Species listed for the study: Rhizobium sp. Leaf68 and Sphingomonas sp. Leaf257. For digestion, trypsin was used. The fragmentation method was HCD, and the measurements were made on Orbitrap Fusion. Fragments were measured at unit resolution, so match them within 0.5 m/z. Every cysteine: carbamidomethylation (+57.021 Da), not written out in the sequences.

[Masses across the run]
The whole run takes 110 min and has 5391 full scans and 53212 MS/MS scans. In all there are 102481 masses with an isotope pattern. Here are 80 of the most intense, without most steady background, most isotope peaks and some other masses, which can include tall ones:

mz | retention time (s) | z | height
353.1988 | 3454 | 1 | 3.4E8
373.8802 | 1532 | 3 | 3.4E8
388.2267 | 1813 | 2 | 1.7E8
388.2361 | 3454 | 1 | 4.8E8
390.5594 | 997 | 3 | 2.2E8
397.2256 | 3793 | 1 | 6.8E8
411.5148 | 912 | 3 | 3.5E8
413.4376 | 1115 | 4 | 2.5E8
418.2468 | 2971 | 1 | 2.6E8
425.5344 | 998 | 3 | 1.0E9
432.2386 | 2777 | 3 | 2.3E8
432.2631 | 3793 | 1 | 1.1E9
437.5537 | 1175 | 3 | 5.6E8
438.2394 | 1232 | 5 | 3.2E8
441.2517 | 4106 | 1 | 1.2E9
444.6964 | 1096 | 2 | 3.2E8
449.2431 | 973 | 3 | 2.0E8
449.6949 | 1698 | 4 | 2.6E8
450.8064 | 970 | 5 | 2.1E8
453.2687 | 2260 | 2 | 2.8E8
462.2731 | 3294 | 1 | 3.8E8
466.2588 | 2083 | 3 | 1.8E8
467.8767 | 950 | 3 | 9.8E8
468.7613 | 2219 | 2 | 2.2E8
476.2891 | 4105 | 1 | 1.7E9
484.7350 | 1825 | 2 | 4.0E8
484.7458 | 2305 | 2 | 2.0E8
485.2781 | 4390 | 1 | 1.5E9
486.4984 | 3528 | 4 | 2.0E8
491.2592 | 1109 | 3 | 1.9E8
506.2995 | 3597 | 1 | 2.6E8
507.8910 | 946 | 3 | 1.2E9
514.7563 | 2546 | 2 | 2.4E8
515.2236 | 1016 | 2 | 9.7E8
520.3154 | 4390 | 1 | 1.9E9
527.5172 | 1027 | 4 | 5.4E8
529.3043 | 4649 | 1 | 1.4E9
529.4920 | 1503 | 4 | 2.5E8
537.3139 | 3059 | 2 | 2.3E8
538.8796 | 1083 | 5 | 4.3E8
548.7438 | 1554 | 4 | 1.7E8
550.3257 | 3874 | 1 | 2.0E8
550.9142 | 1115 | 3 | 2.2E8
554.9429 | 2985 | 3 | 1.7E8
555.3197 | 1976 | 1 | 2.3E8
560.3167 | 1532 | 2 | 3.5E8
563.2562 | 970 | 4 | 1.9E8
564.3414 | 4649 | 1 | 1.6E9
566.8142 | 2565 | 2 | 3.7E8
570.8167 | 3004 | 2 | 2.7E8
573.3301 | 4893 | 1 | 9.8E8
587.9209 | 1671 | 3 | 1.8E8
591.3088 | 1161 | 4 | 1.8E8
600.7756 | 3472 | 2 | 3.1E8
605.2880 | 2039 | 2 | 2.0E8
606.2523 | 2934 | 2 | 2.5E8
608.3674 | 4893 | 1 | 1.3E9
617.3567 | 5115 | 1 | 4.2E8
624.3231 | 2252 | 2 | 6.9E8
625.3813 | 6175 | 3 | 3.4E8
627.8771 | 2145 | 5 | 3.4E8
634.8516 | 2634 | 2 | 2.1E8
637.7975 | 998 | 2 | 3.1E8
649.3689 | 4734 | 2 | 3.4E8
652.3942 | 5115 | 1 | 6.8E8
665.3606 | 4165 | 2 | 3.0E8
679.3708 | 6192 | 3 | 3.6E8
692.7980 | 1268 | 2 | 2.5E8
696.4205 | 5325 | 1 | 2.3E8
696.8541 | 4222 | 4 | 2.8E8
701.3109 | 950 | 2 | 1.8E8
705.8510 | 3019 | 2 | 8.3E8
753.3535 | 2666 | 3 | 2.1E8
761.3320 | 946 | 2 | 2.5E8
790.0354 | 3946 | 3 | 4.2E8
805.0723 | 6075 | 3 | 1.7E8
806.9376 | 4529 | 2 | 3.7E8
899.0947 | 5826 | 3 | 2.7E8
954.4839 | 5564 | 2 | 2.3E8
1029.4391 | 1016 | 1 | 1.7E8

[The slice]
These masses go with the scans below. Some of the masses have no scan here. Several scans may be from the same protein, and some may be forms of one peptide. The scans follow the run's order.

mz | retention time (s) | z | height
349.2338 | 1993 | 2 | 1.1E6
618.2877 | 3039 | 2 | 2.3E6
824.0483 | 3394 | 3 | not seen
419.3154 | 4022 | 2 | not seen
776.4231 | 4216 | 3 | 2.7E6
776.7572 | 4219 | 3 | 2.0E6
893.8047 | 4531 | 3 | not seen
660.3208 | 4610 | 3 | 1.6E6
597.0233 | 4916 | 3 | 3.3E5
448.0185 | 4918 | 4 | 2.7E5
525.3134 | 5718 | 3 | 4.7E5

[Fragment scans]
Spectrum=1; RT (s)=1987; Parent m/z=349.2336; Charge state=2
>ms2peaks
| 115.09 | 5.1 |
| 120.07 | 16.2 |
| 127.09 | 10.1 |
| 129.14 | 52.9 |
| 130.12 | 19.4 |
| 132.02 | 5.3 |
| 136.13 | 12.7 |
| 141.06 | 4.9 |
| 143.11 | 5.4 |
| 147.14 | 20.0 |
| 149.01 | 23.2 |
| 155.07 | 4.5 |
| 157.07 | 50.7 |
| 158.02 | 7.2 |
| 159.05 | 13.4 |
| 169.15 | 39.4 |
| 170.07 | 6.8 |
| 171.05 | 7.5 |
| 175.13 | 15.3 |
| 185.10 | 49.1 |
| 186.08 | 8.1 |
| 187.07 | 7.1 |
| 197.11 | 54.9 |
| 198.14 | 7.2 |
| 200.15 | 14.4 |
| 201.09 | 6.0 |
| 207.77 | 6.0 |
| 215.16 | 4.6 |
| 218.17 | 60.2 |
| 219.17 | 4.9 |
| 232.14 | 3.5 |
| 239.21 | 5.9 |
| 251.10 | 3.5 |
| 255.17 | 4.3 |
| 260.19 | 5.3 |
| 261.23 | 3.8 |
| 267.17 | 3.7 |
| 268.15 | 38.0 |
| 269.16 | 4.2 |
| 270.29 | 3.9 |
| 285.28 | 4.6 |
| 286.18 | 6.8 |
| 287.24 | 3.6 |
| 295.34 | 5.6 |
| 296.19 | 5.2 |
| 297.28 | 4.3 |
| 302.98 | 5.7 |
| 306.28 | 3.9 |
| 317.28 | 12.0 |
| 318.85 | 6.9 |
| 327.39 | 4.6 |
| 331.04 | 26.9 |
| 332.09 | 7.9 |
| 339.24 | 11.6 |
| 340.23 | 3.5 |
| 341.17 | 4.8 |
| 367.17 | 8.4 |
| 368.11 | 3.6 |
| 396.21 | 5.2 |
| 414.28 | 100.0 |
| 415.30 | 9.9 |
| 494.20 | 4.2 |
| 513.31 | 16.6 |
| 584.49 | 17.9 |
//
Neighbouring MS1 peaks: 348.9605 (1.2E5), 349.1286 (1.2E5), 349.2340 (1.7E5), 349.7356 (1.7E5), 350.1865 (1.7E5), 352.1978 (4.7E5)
Peptide: IAVPVAK, 99%
Peak annotations:
y1-18: 129.14
y1: 147.14
a2: 157.07
b2: 185.10
y2-18: 200.15
y2: 218.17
y3: 317.28
y4: 414.28
y4 isotope: 415.30
y5: 513.31
y6: 584.49

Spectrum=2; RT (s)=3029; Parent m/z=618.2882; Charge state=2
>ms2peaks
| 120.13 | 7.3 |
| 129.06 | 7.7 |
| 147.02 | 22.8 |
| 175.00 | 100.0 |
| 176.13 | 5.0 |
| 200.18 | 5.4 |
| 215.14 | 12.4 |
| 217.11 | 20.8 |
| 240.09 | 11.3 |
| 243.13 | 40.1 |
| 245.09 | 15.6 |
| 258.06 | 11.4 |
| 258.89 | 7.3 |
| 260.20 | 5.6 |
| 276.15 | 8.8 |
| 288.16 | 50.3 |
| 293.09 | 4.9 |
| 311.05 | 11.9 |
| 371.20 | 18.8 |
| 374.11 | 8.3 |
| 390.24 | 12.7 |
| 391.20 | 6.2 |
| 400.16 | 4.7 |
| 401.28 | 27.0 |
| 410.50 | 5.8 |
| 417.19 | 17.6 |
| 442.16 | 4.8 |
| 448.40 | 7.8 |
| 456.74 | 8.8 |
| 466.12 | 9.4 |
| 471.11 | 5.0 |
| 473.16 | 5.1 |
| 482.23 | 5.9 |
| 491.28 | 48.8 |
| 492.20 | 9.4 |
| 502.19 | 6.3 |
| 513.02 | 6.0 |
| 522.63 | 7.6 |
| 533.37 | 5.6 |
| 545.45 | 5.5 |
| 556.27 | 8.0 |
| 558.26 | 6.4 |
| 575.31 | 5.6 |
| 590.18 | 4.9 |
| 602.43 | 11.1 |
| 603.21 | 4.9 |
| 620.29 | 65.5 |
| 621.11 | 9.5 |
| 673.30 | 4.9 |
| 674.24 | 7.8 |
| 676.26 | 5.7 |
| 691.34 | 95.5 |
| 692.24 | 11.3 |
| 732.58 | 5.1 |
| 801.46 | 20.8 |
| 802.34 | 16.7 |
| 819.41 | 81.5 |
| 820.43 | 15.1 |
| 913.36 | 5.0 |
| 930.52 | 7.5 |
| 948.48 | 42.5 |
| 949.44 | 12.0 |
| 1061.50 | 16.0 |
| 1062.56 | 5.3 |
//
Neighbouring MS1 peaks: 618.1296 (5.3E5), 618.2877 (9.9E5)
Peptide: KM(ox)GDPQEASTR, 25%
Peak annotations:
y1: 175.00
b2-18 or y2-18: 258.06
b2 or y2: 276.15
y4-17: 417.19
y6-17: 674.24
y6: 691.34
y6 isotope: 692.24
b10: 1061.50
b10 isotope: 1062.56

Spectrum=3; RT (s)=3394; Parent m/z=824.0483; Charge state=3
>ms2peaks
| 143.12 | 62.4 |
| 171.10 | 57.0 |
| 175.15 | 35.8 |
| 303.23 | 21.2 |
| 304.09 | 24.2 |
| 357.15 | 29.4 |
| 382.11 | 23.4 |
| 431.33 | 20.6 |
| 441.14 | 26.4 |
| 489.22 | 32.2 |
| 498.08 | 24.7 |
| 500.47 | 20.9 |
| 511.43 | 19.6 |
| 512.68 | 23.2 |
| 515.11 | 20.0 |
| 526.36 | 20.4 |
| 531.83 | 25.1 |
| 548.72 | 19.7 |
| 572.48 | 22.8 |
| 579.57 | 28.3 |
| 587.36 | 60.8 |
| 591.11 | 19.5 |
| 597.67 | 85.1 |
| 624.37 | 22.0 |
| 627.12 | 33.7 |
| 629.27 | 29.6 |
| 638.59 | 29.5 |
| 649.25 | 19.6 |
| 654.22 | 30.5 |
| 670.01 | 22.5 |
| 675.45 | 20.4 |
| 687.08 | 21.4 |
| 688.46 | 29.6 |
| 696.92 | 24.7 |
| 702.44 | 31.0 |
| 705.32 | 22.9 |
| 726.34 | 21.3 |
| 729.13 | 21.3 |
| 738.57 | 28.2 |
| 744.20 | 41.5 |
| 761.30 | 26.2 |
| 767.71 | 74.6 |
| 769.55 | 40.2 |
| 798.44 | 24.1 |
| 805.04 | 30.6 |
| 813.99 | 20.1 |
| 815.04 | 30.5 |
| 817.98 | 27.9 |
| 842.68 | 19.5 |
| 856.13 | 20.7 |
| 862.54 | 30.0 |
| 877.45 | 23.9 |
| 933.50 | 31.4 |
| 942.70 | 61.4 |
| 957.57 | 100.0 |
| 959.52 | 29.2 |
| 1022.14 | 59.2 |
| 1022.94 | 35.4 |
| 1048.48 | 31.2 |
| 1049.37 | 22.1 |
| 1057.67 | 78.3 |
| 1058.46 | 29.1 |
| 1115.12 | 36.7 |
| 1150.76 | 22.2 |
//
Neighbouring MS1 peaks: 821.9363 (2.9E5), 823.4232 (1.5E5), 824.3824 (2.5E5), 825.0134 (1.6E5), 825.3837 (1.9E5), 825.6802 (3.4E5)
Peptide: GLADAEAGRTHDLDDACDAIIDR, 99%
Peak annotations:
a2: 143.12
b2: 171.10
y1: 175.15
b4: 357.15
y5: 587.36
b12(2+): 597.67
b13(2+): 654.22
y6: 702.44
y21(3+): 767.71
b15(2+): 769.55
b16(2+): 805.04
y7: 862.54
y8: 933.50
b18(2+): 942.70
y17(2+): 957.57
y18(2+): 1022.14
y9: 1048.48
y9 isotope: 1049.37
y19(2+): 1057.67
y20(2+): 1115.12
y21(2+): 1150.76

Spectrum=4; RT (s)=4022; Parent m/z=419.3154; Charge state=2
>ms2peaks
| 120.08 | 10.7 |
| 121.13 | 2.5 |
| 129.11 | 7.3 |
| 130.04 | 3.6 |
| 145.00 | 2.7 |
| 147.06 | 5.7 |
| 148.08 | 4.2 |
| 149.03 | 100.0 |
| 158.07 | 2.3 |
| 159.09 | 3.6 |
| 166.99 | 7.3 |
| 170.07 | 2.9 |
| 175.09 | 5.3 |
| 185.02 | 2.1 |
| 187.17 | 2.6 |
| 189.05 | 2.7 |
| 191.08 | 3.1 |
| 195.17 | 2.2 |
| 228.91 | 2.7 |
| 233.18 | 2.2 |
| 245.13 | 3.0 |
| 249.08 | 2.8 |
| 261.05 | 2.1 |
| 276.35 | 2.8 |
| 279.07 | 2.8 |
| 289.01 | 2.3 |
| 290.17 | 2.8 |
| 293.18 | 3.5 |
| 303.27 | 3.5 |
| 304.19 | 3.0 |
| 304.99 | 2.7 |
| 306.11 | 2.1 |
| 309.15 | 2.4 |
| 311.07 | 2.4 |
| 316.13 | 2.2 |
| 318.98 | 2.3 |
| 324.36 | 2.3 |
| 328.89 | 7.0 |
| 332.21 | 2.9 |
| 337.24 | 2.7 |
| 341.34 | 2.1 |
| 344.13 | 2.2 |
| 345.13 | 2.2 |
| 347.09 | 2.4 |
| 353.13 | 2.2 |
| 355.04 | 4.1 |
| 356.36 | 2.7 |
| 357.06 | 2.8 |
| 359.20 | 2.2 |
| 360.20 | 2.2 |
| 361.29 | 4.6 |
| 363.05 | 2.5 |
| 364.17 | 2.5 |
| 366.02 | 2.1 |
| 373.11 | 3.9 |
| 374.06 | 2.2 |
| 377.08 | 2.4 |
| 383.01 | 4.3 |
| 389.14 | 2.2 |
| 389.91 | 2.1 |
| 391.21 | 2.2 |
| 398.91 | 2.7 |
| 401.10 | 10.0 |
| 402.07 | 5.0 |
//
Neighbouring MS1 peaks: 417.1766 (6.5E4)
Peptide: no reliable match

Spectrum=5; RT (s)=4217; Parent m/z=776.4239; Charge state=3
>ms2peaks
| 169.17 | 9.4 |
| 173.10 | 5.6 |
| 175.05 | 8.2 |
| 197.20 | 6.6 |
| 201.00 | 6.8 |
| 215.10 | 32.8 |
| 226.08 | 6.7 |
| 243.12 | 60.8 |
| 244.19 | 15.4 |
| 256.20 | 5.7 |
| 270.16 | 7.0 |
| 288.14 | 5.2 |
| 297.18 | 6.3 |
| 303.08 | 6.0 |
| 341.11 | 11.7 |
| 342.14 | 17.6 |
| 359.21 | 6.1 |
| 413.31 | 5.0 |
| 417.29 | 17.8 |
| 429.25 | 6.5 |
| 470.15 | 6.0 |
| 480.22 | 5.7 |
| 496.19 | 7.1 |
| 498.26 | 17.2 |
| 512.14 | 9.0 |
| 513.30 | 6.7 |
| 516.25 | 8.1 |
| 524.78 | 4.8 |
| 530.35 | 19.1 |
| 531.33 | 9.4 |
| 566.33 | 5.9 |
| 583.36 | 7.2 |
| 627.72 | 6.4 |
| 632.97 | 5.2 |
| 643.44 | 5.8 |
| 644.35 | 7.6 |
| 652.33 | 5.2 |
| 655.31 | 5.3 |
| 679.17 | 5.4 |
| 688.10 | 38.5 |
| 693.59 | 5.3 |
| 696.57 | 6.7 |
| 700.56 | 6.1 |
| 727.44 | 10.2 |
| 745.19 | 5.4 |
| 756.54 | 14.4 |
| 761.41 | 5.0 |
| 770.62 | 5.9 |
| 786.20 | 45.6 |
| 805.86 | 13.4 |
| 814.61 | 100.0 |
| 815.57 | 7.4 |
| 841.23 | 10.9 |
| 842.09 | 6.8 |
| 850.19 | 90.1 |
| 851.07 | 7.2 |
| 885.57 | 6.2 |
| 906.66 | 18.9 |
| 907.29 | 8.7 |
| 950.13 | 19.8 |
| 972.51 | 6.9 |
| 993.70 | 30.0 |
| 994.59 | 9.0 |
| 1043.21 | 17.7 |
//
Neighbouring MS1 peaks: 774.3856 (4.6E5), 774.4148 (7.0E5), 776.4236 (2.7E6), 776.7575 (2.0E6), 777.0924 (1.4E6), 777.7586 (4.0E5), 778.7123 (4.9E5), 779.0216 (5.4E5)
Peptide: LEVSSIAGPVSSNNSELILNKR, 99%
Peak annotations:
y1: 175.05
a2: 215.10
b2: 243.12
b3: 342.14
y3: 417.29
b4: 429.25
b5-18: 498.26
b5: 516.25
y4: 530.35
y5: 643.44
y11(2+): 644.35
y12(2+): 688.10
y6: 756.54
y14(2+) or b16(2+): 786.20
y15(2+): 814.61
y16(2+): 850.19
y7: 885.57
y17(2+): 906.66
y18(2+): 950.13
y8: 972.51
y19(2+): 993.70
y20(2+): 1043.21

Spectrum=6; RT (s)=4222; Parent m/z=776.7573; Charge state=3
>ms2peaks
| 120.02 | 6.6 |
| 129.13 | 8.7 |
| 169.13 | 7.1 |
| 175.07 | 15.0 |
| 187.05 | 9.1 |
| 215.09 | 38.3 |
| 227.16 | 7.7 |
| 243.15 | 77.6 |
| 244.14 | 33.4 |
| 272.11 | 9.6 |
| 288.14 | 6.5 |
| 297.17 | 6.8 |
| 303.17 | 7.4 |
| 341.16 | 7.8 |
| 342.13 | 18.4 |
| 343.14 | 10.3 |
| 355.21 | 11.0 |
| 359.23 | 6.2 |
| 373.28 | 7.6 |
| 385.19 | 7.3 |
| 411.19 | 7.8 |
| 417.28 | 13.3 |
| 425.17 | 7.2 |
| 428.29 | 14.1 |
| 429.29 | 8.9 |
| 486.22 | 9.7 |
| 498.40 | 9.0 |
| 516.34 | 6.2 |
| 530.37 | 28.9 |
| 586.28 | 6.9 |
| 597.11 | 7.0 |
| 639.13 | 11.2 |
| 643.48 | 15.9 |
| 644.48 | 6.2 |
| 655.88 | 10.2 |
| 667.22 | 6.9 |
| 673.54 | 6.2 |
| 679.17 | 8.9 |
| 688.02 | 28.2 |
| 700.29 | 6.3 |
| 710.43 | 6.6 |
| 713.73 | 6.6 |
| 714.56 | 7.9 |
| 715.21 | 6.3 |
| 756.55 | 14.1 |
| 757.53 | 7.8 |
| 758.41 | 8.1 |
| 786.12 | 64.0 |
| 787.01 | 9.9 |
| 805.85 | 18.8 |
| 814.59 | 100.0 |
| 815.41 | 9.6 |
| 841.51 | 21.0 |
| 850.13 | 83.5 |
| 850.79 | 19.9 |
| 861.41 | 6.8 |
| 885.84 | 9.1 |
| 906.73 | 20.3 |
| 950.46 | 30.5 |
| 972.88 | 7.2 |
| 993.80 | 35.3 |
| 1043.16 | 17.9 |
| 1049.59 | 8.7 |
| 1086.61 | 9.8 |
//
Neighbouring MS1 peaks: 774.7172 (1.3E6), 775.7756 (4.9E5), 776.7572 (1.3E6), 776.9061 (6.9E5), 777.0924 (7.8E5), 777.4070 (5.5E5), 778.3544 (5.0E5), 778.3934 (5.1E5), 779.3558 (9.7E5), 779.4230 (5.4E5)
Peptide: LEVSSIAGPVSSNNSELILNKR picked at isotope +1, 99%
Peak annotations:
y1: 175.07
a2: 215.09
b2: 243.15
y2: 303.17
b3: 342.13
b4-18: 411.19
y3: 417.28
b5: 516.34
y4: 530.37
y5: 643.48
y12(2+): 688.02
b7: 700.29
y6: 756.55
y14(2+): 786.12
y15(2+): 814.59
y16(2+): 850.13
y17(2+): 906.73
y18(2+): 950.46
y19(2+): 993.80
y20(2+): 1043.16
y9: 1086.61

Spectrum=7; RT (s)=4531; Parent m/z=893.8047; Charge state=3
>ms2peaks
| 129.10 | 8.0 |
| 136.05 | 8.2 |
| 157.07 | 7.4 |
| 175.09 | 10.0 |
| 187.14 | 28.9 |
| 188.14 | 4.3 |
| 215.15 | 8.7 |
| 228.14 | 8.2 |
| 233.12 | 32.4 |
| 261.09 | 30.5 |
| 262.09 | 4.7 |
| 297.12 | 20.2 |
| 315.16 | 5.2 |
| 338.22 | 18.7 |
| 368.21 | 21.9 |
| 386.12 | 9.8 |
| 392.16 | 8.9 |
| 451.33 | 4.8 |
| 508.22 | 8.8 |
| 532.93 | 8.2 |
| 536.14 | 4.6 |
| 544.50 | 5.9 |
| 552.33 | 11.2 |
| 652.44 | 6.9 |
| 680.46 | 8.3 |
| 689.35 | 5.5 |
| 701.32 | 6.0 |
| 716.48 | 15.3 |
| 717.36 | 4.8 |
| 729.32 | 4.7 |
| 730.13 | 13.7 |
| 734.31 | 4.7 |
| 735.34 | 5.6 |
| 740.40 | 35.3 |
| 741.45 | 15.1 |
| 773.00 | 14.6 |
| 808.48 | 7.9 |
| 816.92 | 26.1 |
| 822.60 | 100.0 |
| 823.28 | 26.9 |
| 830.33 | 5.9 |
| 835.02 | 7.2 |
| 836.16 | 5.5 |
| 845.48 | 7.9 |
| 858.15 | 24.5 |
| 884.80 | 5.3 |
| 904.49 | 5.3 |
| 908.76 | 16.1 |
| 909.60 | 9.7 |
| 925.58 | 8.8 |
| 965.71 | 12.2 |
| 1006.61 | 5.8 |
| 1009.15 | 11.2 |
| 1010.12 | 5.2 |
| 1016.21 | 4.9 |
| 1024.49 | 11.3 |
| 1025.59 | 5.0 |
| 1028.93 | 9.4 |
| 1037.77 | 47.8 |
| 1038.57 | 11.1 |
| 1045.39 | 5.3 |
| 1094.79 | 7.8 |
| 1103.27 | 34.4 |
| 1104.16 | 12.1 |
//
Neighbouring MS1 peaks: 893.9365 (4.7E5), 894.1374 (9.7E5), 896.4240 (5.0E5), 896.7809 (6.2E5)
Peptide: TLPYM(ox)GANTGLIGANTYGKPVGQIAR, 90%
Peak annotations:
imm(Y): 136.05
y1-18: 157.07
y1: 175.09
a2: 187.14
b2: 215.15
y2-18: 228.14
y5: 544.50
y12(2+): 652.44
y14(2+): 716.48
y7: 740.40
y7 isotope: 741.45
y15(2+): 773.00
y24(3+): 822.60
y17(2+): 858.15
y18(2+): 908.76
y9: 925.58
y19(2+): 965.71
y22(2+): 1103.27

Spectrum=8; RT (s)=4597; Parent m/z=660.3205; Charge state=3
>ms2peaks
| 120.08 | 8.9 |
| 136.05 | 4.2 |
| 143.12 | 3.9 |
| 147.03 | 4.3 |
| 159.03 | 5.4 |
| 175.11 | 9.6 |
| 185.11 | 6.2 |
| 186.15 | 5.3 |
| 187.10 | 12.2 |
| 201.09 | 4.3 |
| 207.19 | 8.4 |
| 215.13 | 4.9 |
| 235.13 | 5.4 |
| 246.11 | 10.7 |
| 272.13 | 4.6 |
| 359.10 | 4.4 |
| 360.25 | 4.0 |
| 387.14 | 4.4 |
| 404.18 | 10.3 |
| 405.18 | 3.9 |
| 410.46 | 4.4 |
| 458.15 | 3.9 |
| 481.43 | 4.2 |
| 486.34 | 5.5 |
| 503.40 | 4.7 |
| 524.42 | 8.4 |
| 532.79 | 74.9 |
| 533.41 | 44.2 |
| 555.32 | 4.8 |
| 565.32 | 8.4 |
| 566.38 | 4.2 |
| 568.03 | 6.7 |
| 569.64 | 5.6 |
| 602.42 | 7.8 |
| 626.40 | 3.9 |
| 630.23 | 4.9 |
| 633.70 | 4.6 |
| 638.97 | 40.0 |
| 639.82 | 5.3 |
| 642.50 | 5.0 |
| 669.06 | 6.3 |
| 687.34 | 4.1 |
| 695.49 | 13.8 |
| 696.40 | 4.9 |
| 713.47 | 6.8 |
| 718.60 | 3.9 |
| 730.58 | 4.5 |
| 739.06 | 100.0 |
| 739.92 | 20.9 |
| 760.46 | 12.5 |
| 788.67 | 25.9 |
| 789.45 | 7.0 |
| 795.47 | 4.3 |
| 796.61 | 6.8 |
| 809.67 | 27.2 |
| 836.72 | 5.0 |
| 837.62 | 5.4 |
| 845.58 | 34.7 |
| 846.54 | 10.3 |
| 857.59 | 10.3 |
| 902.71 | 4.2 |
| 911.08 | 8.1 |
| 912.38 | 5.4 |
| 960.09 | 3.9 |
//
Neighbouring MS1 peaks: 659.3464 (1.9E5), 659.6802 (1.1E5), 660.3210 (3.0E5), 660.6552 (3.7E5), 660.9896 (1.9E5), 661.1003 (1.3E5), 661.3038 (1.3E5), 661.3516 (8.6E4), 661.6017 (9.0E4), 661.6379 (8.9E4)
Peptide: ASMNVSLPDPMRDYVQR, 99%
Peak annotations:
imm(Y): 136.05
b2: 159.03
y1: 175.11
b3-18: 272.13
b4-17: 387.14
b4: 404.18
b4 isotope: 405.18
b5: 503.40
y8(2+): 532.79
y4: 565.32
y4 isotope: 566.38
y10(2+): 638.97
y11(2+): 695.49
y12(2+): 739.06
y13(2+): 788.67
y14(2+): 845.58
y15(2+): 911.08

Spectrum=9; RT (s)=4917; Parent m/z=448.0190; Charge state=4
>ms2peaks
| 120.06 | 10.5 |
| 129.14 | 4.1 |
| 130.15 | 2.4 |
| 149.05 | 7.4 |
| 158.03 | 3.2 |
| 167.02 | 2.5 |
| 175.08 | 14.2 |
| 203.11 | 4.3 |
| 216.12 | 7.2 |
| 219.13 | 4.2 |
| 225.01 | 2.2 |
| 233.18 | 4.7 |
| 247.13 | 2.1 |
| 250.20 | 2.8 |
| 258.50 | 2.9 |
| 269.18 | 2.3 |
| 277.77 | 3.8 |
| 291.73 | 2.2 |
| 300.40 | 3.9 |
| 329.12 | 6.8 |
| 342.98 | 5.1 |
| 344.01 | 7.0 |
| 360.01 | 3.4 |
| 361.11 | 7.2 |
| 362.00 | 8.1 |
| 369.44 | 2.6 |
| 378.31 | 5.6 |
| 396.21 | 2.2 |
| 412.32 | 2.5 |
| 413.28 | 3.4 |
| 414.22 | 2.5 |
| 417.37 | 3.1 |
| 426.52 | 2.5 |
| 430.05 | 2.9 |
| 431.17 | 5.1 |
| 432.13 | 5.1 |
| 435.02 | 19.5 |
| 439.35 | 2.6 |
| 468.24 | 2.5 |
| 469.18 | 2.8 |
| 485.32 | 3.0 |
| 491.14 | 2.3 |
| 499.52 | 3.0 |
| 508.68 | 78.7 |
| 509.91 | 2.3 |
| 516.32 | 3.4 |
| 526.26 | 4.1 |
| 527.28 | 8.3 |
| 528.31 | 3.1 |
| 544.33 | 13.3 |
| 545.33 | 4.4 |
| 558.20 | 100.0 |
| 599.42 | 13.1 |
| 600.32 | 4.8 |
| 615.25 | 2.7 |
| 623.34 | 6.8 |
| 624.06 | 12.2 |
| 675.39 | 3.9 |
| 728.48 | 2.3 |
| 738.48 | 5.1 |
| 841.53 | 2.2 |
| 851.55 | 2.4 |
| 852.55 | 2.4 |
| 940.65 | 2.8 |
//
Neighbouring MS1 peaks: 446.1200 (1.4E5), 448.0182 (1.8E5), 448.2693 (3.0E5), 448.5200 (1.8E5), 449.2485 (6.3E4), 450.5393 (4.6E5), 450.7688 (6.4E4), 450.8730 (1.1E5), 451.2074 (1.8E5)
Peptide: SKTNLMVFIRPTILR, 99%
Peak annotations:
imm(F): 120.06
y1: 175.08
b2: 216.12
b4: 431.17
y7(2+): 435.02
y4-17: 485.32
y8(2+) or b9-18(2+): 508.68
b5-18: 526.26
b5-17: 527.28
b5-17 isotope: 528.31
b5: 544.33
b5 isotope: 545.33
y9(2+): 558.20
y5: 599.42
y5 isotope: 600.32
y10(2+): 623.34
b6: 675.39
y6-17: 738.48

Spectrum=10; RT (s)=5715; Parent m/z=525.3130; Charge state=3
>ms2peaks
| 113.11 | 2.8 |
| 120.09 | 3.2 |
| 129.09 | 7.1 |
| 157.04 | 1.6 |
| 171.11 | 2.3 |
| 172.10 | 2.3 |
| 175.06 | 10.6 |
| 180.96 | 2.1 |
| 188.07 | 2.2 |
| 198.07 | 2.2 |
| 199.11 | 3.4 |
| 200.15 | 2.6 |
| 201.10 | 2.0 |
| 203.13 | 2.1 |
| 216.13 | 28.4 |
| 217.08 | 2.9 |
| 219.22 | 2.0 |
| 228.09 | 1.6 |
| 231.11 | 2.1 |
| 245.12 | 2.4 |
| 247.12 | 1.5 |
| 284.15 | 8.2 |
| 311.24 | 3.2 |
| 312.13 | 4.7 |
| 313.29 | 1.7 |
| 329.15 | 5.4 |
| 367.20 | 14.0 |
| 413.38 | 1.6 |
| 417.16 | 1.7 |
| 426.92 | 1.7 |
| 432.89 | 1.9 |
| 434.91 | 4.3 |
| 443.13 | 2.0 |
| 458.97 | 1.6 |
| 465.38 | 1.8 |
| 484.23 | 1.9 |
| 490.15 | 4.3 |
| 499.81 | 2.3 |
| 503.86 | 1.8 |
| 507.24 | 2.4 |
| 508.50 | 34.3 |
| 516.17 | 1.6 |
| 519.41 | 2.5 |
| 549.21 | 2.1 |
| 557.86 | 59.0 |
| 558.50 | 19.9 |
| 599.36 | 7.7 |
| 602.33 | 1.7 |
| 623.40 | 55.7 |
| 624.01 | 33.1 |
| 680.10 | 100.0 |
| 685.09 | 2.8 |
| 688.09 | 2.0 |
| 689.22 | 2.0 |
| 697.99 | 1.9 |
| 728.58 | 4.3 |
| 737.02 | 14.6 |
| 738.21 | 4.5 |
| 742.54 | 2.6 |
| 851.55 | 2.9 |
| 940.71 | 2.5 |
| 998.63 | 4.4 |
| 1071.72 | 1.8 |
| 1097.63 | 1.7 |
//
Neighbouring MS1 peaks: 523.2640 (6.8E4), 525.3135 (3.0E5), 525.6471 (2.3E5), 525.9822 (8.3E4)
Compared with scan 9, this peptide measures about 215.13 Da lighter. Shared peaks include scan 9's y1, y5, y7(2+), y9(2+) and y10(2+). Shifted by that mass: scan 9's b4 to 216.13 (b2 here), b5 to 329.15 (b3 here).
Peptide: TNLMVFIRPTILR, 99%
Peak annotations:
imm(F): 120.09
y1: 175.06
a2: 188.07
b2-18: 198.07
b2-17: 199.11
b2: 216.13
y7-18(3+): 284.15
b3-18: 311.24
b3-17: 312.13
b3: 329.15
y7(2+): 434.91
y8(2+): 508.50
p-18(3+): 519.41
y9(2+): 557.86
y5: 599.36
y10(2+): 623.40
y11(2+): 680.10
y12(2+): 737.02
y7-17: 851.55
y8-17: 998.63

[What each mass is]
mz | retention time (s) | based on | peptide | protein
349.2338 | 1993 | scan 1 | IAVPVAK | gspD
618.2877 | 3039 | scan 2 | KM(ox)GDPQEASTR (only a guess) | S41 family peptidase (A0ABU5LU55), if the peptide is right
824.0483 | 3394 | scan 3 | GLADAEAGRTHDLDDACDAIIDR | Type II toxin-antitoxin system ParD family antitoxin (A0A7Y7US98)
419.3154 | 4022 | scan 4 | unassigned | -
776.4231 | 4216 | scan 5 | LEVSSIAGPVSSNNSELILNKR | gspD
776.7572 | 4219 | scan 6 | LEVSSIAGPVSSNNSELILNKR picked at isotope +1 | gspD
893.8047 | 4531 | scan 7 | TLPYM(ox)GANTGLIGANTYGKPVGQIAR | S41 family peptidase (A0ABU5LU55)
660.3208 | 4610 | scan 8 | ASMNVSLPDPMRDYVQR | Type II toxin-antitoxin system ParD family antitoxin (A0A7Y7US98)
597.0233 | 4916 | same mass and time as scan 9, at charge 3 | SKTNLMVFIRPTILR | gspD
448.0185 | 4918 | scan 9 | SKTNLMVFIRPTILR | gspD
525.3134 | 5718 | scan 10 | TNLMVFIRPTILR | gspD

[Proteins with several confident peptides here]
- Scans 1, 5, 6, 9 and 10: 4 peptides of Type II secretion system secretin GspD (gspD, A0A7Y7URE9, Sphingomonas sanguinis). These scans cover residues 579-600, 652-666 and 725-731 of its 740 residues.
- Scans 3 and 8: 2 peptides of Type II toxin-antitoxin system ParD family antitoxin (HKX05_05115, A0A7Y7US98, Sphingomonas sanguinis). These scans cover residues 2-18 and 60-82 of its 92 residues.